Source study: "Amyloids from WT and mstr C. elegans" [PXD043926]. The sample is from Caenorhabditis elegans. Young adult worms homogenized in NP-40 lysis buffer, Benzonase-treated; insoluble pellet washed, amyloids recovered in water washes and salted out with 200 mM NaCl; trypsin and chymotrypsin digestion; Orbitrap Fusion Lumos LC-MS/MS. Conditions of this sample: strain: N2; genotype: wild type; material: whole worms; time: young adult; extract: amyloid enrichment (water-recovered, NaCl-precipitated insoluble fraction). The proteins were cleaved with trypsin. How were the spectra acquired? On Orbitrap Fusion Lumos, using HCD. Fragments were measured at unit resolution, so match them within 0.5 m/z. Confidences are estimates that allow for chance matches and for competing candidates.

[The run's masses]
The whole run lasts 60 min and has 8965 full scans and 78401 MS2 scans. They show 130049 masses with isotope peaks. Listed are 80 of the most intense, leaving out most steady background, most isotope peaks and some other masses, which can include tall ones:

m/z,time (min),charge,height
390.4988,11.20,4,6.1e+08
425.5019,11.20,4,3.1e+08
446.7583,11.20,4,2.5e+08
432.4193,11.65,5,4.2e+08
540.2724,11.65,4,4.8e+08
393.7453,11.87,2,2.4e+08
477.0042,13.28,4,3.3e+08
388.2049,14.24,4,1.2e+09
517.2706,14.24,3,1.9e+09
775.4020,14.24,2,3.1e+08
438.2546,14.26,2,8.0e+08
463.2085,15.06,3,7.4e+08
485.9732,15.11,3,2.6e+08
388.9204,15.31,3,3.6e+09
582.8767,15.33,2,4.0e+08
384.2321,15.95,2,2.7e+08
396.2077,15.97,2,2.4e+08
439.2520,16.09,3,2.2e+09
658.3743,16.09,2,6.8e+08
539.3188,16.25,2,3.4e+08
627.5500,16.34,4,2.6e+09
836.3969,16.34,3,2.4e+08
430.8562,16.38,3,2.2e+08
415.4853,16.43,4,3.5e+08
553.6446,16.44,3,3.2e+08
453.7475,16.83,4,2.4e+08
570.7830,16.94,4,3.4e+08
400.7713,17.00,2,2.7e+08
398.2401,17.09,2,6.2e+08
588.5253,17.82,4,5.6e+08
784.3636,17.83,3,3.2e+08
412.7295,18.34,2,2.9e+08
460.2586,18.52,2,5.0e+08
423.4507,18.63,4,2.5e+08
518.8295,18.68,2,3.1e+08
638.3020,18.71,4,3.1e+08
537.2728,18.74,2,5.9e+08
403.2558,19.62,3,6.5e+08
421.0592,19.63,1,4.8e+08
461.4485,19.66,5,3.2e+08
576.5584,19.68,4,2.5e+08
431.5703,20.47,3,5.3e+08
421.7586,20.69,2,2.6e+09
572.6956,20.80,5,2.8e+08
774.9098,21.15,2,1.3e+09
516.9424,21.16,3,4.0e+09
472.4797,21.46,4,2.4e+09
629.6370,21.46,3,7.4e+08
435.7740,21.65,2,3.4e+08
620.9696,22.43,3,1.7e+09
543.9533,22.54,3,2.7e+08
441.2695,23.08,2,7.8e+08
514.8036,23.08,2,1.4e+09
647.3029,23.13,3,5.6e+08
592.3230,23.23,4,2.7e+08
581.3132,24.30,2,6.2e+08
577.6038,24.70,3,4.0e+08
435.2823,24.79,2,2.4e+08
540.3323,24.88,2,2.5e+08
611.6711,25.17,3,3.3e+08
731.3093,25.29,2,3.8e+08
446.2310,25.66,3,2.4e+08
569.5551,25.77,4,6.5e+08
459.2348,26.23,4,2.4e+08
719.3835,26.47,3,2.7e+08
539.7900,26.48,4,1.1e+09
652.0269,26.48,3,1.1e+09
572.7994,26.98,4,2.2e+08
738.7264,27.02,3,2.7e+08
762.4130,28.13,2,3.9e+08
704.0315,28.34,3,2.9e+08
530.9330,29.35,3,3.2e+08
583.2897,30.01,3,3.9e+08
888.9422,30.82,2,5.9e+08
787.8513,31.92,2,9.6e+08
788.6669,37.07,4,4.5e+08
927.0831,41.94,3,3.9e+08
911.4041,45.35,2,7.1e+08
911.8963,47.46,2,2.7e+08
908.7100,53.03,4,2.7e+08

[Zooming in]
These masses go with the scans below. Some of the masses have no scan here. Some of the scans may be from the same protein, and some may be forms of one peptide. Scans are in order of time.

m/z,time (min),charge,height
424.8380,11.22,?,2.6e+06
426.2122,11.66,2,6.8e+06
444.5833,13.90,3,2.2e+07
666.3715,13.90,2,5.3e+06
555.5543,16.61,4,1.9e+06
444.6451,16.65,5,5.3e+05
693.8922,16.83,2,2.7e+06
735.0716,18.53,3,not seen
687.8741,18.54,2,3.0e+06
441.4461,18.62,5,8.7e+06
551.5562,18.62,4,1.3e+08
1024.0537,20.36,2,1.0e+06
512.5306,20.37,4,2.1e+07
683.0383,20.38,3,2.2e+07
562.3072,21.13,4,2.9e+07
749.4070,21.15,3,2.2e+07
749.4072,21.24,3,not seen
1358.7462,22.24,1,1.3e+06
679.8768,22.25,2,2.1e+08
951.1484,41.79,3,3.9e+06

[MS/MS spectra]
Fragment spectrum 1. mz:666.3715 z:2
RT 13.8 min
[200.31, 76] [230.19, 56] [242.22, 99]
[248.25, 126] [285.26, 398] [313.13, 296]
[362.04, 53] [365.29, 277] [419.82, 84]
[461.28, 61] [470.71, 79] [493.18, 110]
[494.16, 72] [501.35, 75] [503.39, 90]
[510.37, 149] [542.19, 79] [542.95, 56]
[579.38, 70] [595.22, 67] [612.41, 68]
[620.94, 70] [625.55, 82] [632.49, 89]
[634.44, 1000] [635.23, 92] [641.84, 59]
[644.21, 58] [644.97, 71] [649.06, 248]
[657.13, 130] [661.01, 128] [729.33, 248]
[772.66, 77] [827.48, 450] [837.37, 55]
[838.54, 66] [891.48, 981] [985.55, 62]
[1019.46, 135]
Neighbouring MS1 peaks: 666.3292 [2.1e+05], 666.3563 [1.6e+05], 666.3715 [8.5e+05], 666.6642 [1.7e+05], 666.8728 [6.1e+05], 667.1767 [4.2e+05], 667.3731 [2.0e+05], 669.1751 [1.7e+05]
What it could be:
- AAGLKPTQAM(ox)VTK (near certain)
From: Myosin, essential light chain (mlc-3, P53014)
Explained peaks: 891.48 y8, 285.26 a4, 313.13 b4, 510.37 y9^2+ or a6, 1019.46 y9, 248.25 y2, 419.82 b9^2+, 200.31 b3, 501.35 y9-H2O^2+, 838.54 b9, 985.55 b10, 230.19 y2-H2O

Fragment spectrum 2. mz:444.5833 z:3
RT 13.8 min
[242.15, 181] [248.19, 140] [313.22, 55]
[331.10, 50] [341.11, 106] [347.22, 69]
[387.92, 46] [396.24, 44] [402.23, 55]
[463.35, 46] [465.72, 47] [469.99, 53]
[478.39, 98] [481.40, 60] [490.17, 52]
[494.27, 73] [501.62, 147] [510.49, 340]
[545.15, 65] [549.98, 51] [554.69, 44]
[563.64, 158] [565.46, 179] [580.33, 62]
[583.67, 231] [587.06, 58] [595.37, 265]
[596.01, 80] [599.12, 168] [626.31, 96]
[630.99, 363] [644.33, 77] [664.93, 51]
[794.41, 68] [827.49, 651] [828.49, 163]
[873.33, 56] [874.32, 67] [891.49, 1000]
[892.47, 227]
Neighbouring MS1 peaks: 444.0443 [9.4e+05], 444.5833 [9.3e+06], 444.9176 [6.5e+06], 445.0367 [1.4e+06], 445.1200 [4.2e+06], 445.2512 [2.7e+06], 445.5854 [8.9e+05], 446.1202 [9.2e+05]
Same neutral mass as scan 1, in a different charge state and at about the same time. The peaks in common include that scan's b4, y2 and y8.
What it could be:
- AAGLKPTQAM(ox)VTK (near certain)
From: Myosin, essential light chain (mlc-3, P53014)
Explained peaks: 891.49 y8, 630.99 y12^2+, 510.49 y9^2+, 595.37 y11^2+, 892.47 y8 isotope, 565.46 y5, 248.19 y2, 494.27 y4, 794.41 y7, 313.22 b4

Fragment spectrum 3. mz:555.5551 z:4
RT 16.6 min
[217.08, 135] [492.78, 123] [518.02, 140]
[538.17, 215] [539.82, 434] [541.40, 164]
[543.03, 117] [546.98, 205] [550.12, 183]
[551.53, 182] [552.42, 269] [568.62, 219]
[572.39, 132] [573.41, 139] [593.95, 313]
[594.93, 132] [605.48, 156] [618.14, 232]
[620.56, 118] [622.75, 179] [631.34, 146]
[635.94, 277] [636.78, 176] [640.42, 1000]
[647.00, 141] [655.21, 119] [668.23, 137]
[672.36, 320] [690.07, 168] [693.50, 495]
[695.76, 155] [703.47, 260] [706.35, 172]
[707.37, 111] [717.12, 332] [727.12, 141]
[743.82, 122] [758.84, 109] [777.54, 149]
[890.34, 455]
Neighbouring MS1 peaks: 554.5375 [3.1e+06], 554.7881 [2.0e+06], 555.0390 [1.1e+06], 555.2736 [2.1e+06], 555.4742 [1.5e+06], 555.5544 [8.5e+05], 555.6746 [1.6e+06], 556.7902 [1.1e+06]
What it could be:
- AAGLKPTQAM(ox)VTKAAGQEFKR (near certain)
From: Myosin, essential light chain (mlc-3, P53014)
Explained peaks: 890.34 y16^2+, 717.12 y20^3+, 618.14 y11^2+, 568.62 y10^2+, 538.17 b6, 727.12 y13^2+, 518.02 y9^2+, 543.03 b11^2+

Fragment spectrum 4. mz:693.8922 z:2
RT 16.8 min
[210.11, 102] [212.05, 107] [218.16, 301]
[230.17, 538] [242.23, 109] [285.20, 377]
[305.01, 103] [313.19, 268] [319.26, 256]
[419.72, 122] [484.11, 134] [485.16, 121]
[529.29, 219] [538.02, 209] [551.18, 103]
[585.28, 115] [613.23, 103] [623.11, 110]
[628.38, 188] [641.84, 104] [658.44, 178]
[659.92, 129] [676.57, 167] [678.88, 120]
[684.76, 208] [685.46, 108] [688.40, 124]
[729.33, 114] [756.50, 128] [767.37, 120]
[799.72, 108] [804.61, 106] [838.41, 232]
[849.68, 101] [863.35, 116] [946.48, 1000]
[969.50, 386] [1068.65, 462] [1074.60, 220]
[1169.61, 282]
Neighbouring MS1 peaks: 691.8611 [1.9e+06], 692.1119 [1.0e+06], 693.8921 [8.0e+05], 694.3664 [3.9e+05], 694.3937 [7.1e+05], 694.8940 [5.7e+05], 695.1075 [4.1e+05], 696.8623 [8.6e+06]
Against scan 1, this peptide measures about 55.04 Da heavier. Recurring here: that scan's b4, b9 and b9^2+. Shifted by that mass: that scan's y8 to 946.48 (y9 here), y9 to 1074.60 (y10 here).
What it could be:
- AAGLKPTQAMVTKA (near certain)
From: Myosin, essential light chain (mlc-3, P53014)
Explained peaks: 946.48 y9, 1068.65 b11, 969.50 b10, 285.20 a4, 218.16 y2, 1169.61 b12, 313.19 b4, 319.26 y3, 838.41 b9, 1074.60 y10, 538.02 y10^2+, 684.76 prec-H2O^2+, 658.44 y13^2+, 419.72 b9^2+, 767.37 b8, 585.28 b12^2+ or y11-H2O^2+, 623.11 y12^2+

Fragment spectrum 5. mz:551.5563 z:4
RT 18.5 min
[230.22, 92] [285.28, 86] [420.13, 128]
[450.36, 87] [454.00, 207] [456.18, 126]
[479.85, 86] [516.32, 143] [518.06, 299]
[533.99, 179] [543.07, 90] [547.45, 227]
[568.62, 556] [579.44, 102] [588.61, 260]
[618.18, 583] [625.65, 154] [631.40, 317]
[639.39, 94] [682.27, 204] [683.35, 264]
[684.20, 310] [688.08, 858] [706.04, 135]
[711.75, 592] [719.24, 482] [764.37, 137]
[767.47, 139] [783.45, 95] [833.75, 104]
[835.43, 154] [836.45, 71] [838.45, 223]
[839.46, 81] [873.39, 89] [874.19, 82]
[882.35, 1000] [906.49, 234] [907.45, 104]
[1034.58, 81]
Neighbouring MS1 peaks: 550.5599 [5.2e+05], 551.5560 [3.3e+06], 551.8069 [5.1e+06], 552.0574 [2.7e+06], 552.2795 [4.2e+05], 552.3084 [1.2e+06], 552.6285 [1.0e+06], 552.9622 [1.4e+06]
Relative to scan 3, this peptide measures about 16.00 Da lighter. Shared peaks include scan 3's y9^2+, y10^2+ and y11^2+. Shifted by that mass, divided by the ion's charge: that scan's y13^2+ to 719.24, y16^2+ to 882.35.
What it could be:
- AAGLKPTQAMVTKAAGQEFKR (near certain)
From: Myosin, essential light chain (mlc-3, P53014)
Explained peaks: 882.35 y16^2+, 688.08 y19^3+, 618.18 y11^2+, 568.62 y10^2+, 719.24 y13^2+, 631.40 y17^3+, 518.06 y9^2+, 683.35 y12^2+, 588.61 y16^3+, 906.49 y8, 838.45 b9, 454.00 y8^2+, 835.43 y7, 767.47 b8, 764.37 y6, 456.18 y12^3+, 907.45 y8 isotope, 833.75 y15^2+, 579.44 y4, 639.39 b7, 450.36 y3, 285.28 y2-H2O or a4, 479.85 y13^3+, 1034.58 y9, 839.46 b9 isotope, 836.45 y7 isotope

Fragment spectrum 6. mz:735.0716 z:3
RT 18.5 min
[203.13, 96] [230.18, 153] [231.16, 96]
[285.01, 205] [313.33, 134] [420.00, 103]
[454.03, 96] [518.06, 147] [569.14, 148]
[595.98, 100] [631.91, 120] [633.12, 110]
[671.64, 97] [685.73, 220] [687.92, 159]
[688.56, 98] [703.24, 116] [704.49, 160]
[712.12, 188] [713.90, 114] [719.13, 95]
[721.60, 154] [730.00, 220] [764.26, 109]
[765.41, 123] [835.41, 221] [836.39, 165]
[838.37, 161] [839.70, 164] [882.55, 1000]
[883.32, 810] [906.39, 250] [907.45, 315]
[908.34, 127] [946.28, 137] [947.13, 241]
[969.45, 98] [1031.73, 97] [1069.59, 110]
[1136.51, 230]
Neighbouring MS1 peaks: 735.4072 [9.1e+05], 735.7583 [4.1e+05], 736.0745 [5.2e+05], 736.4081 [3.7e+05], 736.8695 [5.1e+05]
Same neutral mass as scan 5, in a different charge state and at about the same time. The peaks in common include scan 5's b9, y6, y7, y8, y13^2+ and y19^3+.
What it could be:
- AAGLKPTQAMVTKAAGQEFKR (very likely)
From: Myosin, essential light chain (mlc-3, P53014)
Explained peaks: 906.39 y8, 835.41 y7, 838.37 b9, 687.92 y19^3+, 946.28 y17^2+, 313.33 b4, 764.26 y6, 420.00 b9^2+, 969.45 b10, 719.13 y13^2+

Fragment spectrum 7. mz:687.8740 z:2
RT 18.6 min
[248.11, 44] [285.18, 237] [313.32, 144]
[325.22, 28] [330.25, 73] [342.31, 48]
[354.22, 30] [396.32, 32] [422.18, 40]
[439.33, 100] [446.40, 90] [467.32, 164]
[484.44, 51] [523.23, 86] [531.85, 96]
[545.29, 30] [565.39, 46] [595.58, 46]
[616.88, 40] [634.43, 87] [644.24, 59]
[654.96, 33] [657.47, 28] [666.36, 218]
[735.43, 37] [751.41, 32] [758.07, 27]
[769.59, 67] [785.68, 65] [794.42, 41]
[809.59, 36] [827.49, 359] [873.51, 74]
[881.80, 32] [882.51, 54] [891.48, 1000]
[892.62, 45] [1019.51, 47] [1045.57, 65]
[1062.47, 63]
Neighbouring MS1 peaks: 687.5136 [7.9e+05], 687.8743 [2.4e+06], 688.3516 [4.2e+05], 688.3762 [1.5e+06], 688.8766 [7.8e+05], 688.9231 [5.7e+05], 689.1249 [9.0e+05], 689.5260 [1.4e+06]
Compared with scan 1, this peptide measures about 43.01 Da heavier. Recurring here: scan 1's b4, y2 and y8.
What it could be:
- AAGLK(carb)PTQAM(ox)VTK (very likely)
From: Myosin, essential light chain (mlc-3, P53014)
Explained peaks: 891.48 y8, 285.18 a4, 467.32 b5-NH3, 313.32 b4, 531.85 y9^2+, 446.40 y8^2+, 873.51 y8-H2O, 330.25 y3-NH3, 1045.57 y9-NH3, 484.44 b5, 565.39 y5, 892.62 y8 isotope, 248.11 y2, 794.42 y7, 616.88 y11^2+

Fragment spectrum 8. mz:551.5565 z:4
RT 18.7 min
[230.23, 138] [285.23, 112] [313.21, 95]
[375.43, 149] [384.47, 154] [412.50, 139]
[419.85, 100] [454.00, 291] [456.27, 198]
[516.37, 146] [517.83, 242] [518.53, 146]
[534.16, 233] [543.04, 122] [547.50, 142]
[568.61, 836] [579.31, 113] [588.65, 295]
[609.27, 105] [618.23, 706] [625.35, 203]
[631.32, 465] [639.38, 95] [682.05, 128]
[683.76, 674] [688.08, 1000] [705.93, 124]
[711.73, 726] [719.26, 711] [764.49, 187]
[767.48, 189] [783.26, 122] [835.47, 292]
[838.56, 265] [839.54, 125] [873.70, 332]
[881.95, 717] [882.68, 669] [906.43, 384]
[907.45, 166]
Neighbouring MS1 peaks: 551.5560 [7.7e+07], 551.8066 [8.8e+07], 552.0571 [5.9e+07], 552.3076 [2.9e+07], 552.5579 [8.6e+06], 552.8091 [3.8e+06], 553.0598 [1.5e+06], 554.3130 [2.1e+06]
The same precursor as scan 5 and at about the same time. The peaks in common include that scan's y10^2+, y11^2+, y12^2+, y13^2+, y16^2+, y16^3+, y17^3+ and y19^3+.
What it could be:
- AAGLKPTQAMVTKAAGQEFKR (near certain)
From: Myosin, essential light chain (mlc-3, P53014)
Explained peaks: 688.08 y19^3+, 568.61 y10^2+, 711.73 y20^3+ or b15-H2O^2+, 881.95 y16^2+, 719.26 y13^2+, 618.23 y11^2+, 683.76 y12^2+, 631.32 y17^3+, 906.43 y8, 588.65 y16^3+, 835.47 y7, 454.00 y8^2+, 838.56 b9, 517.83 y9^2+, 767.48 b8, 764.49 y6, 907.45 y8 isotope, 384.47 b8^2+, 412.50 y11^3+, 839.54 b9 isotope, 783.26 y14^2+, 579.31 y4, 285.23 y2-H2O or a4, 419.85 b9^2+, 313.21 b4, 639.38 b7

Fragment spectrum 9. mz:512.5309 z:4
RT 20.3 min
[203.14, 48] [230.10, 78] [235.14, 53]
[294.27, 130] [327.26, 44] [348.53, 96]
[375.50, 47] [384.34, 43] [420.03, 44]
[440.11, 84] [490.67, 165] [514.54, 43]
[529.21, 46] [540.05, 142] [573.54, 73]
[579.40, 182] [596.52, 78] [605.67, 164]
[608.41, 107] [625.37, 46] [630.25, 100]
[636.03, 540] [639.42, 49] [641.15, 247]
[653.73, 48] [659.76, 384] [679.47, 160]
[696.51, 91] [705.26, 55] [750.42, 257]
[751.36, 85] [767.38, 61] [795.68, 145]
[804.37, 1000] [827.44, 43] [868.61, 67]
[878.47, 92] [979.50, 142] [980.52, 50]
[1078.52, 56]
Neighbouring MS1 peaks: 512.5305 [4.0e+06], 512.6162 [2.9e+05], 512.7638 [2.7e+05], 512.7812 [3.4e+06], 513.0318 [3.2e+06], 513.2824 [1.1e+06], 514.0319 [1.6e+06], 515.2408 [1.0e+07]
Compared with scan 6, this peptide measures about 156.10 Da lighter. Recurring here: scan 6's b9^2+. Moved by the same mass, divided by the ion's charge: scan 6's y6 to 608.41 (y5 here), y7 to 679.47 (y6 here), y8 to 750.42 (y7 here), y13^2+ to 641.15 (y12^2+ here), y19^3+ to 636.03 (y18^3+ here).
What it could be:
- AAGLKPTQAMVTKAAGQEFK (near certain)
From: Myosin, essential light chain (mlc-3, P53014)
Explained peaks: 804.37 y15^2+, 636.03 y18^3+, 659.76 y19^3+, 750.42 y7, 641.15 y12^2+, 579.40 y16^3+ or b18-H2O^3+, 490.67 y9^2+, 605.67 y11^2+, 679.47 y6, 979.50 y9, 540.05 y10^2+, 294.27 y2, 608.41 y5, 878.47 y8, 751.36 y7 isotope, 440.11 y8^2+, 596.52 y11-H2O^2+, 767.38 b8, 1078.52 y10, 705.26 y13^2+, 980.52 y9 isotope, 639.42 b7, 420.03 b9^2+, 384.34 b8^2+

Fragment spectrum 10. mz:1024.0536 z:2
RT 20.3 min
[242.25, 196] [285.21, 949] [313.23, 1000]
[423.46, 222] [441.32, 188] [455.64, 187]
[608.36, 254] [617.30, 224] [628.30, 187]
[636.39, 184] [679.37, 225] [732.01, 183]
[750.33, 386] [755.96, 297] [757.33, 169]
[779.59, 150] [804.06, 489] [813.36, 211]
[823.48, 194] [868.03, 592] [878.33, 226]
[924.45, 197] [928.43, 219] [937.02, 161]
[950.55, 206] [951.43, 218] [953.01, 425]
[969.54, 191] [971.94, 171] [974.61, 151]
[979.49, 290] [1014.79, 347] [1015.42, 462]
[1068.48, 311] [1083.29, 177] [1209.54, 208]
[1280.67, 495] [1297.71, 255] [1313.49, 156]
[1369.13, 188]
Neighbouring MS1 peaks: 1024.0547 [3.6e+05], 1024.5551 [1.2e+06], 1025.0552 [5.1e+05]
The same neutral mass as scan 9, in a different charge state and at about the same time. Shared peaks include that scan's y5, y6, y7, y8, y9 and y15^2+.
What it could be:
- AAGLKPTQAMVTKAAGQEFK (near certain)
From: Myosin, essential light chain (mlc-3, P53014)
Explained peaks: 313.23 b4, 285.21 a4, 868.03 y16^2+, 1280.67 y12, 804.06 y15^2+, 1015.42 prec-H2O^2+, 953.01 y18^2+, 750.33 y7, 1068.48 b11, 979.49 y9, 1297.71 b13, 608.36 y5, 878.33 y8, 679.37 y6, 423.46 y3 or b5-H2O, 951.43 b10-H2O, 1209.54 y11, 924.45 y17^2+, 969.54 b10, 441.32 b5

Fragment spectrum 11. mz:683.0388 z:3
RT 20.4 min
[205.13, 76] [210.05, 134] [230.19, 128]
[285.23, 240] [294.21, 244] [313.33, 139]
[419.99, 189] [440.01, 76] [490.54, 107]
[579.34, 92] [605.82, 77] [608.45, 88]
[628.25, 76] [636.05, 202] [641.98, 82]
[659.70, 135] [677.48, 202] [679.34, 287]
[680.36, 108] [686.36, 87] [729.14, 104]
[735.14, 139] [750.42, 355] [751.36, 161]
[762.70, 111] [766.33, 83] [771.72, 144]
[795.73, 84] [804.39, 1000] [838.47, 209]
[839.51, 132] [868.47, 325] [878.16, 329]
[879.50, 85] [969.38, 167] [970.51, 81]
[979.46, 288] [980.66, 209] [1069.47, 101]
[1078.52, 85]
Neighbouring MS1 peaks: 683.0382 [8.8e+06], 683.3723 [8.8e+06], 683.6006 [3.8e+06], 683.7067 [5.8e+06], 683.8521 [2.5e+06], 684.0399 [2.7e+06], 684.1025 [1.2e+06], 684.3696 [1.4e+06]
The same neutral mass as scan 9, in a different charge state and at about the same time. Recurring here: scan 9's y6, y7, y8^2+, y9, y9^2+, y10, y15^2+ and y19^3+.
What it could be:
- AAGLKPTQAMVTKAAGQEFK (near certain)
From: Myosin, essential light chain (mlc-3, P53014)
Explained peaks: 804.39 y15^2+, 750.42 y7, 979.46 y9, 679.34 y6, 294.21 y2, 285.23 a4, 838.47 b9, 980.66 y9 isotope, 419.99 b9^2+, 969.38 b10, 751.36 y7 isotope, 313.33 b4, 659.70 y19^3+, 839.51 b9 isotope, 680.36 y6 isotope, 490.54 y9^2+, 1078.52 y10, 970.51 b10 isotope, 440.01 y8^2+

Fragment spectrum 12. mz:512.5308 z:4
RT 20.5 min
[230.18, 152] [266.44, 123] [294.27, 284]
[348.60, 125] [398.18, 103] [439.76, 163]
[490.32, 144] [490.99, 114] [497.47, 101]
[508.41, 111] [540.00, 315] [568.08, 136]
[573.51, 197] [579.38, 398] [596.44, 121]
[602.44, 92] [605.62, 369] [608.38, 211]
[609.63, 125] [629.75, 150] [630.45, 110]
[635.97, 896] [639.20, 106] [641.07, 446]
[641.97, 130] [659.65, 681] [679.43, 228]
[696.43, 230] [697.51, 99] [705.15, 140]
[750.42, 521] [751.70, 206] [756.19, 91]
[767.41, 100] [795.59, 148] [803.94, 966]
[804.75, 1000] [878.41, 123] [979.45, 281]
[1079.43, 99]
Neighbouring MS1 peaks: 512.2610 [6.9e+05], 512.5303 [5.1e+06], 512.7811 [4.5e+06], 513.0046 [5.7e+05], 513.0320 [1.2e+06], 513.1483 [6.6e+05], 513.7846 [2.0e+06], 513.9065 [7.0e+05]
Same precursor as scan 9 and at about the same time. Recurring here: scan 9's y9^2+, y10^2+, y11^2+, y12^2+, y13^2+, y15^2+, y18^3+ and y19^3+.
What it could be:
- AAGLKPTQAMVTKAAGQEFK (near certain)
From: Myosin, essential light chain (mlc-3, P53014)
Explained peaks: 803.94 y15^2+, 635.97 y18^3+, 659.65 y19^3+, 750.42 y7, 641.07 y12^2+, 579.38 y16^3+, 605.62 y11^2+, 540.00 y10^2+, 294.27 y2, 679.43 y6, 608.38 y5, 439.76 y8^2+, 490.32 y9^2+, 705.15 y13^2+, 878.41 y8, 596.44 y11-H2O^2+, 508.41 prec-H2O^4+, 767.41 b8

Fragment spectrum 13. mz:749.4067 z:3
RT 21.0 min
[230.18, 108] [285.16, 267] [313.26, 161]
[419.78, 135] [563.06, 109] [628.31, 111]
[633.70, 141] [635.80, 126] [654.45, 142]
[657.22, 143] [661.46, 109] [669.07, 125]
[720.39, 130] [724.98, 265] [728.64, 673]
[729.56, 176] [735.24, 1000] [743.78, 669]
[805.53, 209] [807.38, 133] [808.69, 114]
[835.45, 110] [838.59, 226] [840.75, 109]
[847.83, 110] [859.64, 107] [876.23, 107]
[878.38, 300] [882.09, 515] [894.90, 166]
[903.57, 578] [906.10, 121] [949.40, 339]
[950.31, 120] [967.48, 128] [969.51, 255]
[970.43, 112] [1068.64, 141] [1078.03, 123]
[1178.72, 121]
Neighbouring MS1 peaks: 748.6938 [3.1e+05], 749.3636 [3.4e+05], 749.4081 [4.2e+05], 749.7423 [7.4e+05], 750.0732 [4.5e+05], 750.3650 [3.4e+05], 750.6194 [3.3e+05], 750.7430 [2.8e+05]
What it could be:
- AAGLKPTQAMVTKAAGQEFK(carb)R (long shot)
From: Myosin, essential light chain (mlc-3, P53014), if the peptide is right
Explained peaks: 743.78 prec-H2O^3+, 903.57 y16^2+, 949.40 y8, 878.38 y7, 285.16 a4, 969.51 b10, 838.59 b9, 313.26 b4, 1068.64 b11, 419.78 b9^2+, 807.38 y6, 720.39 b15^2+, 967.48 y17^2+, 1178.72 y10, 950.31 y8 isotope, 970.43 b10 isotope

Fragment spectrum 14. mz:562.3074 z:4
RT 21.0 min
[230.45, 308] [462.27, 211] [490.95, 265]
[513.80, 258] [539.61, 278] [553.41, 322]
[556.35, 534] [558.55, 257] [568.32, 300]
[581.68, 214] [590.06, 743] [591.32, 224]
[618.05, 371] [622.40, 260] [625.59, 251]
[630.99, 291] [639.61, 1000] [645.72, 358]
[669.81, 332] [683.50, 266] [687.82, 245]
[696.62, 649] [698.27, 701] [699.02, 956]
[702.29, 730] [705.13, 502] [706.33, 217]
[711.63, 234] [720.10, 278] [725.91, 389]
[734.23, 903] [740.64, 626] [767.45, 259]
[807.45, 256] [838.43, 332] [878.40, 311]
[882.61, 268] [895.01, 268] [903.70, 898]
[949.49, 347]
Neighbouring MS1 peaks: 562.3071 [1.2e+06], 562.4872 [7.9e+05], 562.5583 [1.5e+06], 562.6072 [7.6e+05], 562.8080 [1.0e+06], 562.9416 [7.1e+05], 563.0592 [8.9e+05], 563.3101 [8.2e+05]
What it could be: no reliable match

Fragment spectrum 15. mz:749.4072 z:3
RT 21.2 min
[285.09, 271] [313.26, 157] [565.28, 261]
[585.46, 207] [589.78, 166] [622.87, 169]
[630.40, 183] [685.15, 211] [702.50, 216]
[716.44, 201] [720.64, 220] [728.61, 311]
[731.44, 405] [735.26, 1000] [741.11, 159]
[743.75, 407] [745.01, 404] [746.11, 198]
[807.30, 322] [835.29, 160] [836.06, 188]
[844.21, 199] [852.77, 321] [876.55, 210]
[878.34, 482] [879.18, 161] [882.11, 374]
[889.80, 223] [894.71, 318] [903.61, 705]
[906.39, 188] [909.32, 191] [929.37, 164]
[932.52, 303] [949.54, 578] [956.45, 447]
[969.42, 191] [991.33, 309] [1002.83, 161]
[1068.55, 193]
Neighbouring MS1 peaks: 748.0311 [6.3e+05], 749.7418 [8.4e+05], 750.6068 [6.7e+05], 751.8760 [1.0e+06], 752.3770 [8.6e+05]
What it could be:
- AAGLKPTQAMVTKAAGQEFK(carb)R (long shot)
From: Myosin, essential light chain (mlc-3, P53014), if the peptide is right
Explained peaks: 903.61 y16^2+, 949.54 y8, 878.34 y7, 807.30 y6, 285.09 a4, 720.64 b15^2+, 685.15 b14^2+, 585.46 b12^2+ or b18^3+, 1068.55 b11, 969.42 b10, 630.40 y11-H2O^2+, 589.78 y10^2+, 879.18 y7 isotope, 313.26 b4

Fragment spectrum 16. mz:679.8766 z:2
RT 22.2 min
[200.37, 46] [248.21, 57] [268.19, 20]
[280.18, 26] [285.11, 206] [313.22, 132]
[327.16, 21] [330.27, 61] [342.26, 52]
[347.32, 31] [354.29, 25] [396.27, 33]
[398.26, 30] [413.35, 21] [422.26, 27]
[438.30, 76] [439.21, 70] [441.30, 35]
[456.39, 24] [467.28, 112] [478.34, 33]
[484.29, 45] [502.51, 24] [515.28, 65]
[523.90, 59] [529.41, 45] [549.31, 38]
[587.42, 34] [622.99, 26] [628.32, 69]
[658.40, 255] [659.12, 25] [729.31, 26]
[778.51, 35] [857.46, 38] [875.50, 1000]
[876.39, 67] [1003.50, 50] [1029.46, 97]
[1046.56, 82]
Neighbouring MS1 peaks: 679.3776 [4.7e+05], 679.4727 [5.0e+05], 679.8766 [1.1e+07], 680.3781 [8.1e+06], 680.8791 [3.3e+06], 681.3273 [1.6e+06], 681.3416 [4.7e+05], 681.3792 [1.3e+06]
Relative to scan 7, this peptide measures about 15.99 Da lighter. Recurring here: that scan's b4, b5 and y2. Moved by the same mass, divided by the ion's charge: scan 7's y5 to 549.31, y7 to 778.51, y8 to 875.50, y8^2+ to 438.30, y9^2+ to 523.90.
What it could be:
- AAGLK(carb)PTQAMVTK (very likely)
From: Myosin, essential light chain (mlc-3, P53014)
Explained peaks: 875.50 y8, 285.11 a4, 313.22 b4, 467.28 b5-NH3, 1029.46 y9-NH3, 1046.56 y9, 438.30 y8^2+, 876.39 y8 isotope, 523.90 y9^2+, 248.21 y2, 484.29 b5, 549.31 y5, 857.46 y8-H2O, 778.51 y7, 478.34 y4, 347.32 y3, 456.39 a5

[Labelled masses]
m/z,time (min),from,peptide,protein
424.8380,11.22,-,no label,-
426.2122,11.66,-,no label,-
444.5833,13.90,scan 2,AAGLKPTQAM(ox)VTK,mlc-3
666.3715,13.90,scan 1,AAGLKPTQAM(ox)VTK,mlc-3
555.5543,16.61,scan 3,AAGLKPTQAM(ox)VTKAAGQEFKR,mlc-3
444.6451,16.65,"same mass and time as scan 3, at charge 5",AAGLKPTQAM(ox)VTKAAGQEFKR,mlc-3
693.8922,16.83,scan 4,AAGLKPTQAMVTKA,mlc-3
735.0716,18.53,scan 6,AAGLKPTQAMVTKAAGQEFKR,mlc-3
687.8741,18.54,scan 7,AAGLK(carb)PTQAM(ox)VTK,mlc-3
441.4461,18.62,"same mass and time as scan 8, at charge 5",AAGLKPTQAMVTKAAGQEFKR,mlc-3
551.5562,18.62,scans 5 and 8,AAGLKPTQAMVTKAAGQEFKR,mlc-3
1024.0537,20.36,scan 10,AAGLKPTQAMVTKAAGQEFK,mlc-3
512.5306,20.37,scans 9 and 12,AAGLKPTQAMVTKAAGQEFK,mlc-3
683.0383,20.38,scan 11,AAGLKPTQAMVTKAAGQEFK,mlc-3
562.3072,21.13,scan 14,no label,-
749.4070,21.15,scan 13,AAGLKPTQAMVTKAAGQEFK(carb)R (only a guess),"mlc-3, if the peptide is right"
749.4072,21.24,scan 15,AAGLKPTQAMVTKAAGQEFK(carb)R (only a guess),"mlc-3, if the peptide is right"
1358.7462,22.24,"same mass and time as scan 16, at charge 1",AAGLK(carb)PTQAMVTK,mlc-3
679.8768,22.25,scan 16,AAGLK(carb)PTQAMVTK,mlc-3
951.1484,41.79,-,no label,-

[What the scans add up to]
- Scans 1, 2, 3, 4, 5, 6, 7, 8, 9, 10, 11, 12 and 16: 4 peptides of Myosin, essential light chain (mlc-3, P53014). These scans cover residues 35-55 of its 153 residues. Scans 13 and 15 may belong here too.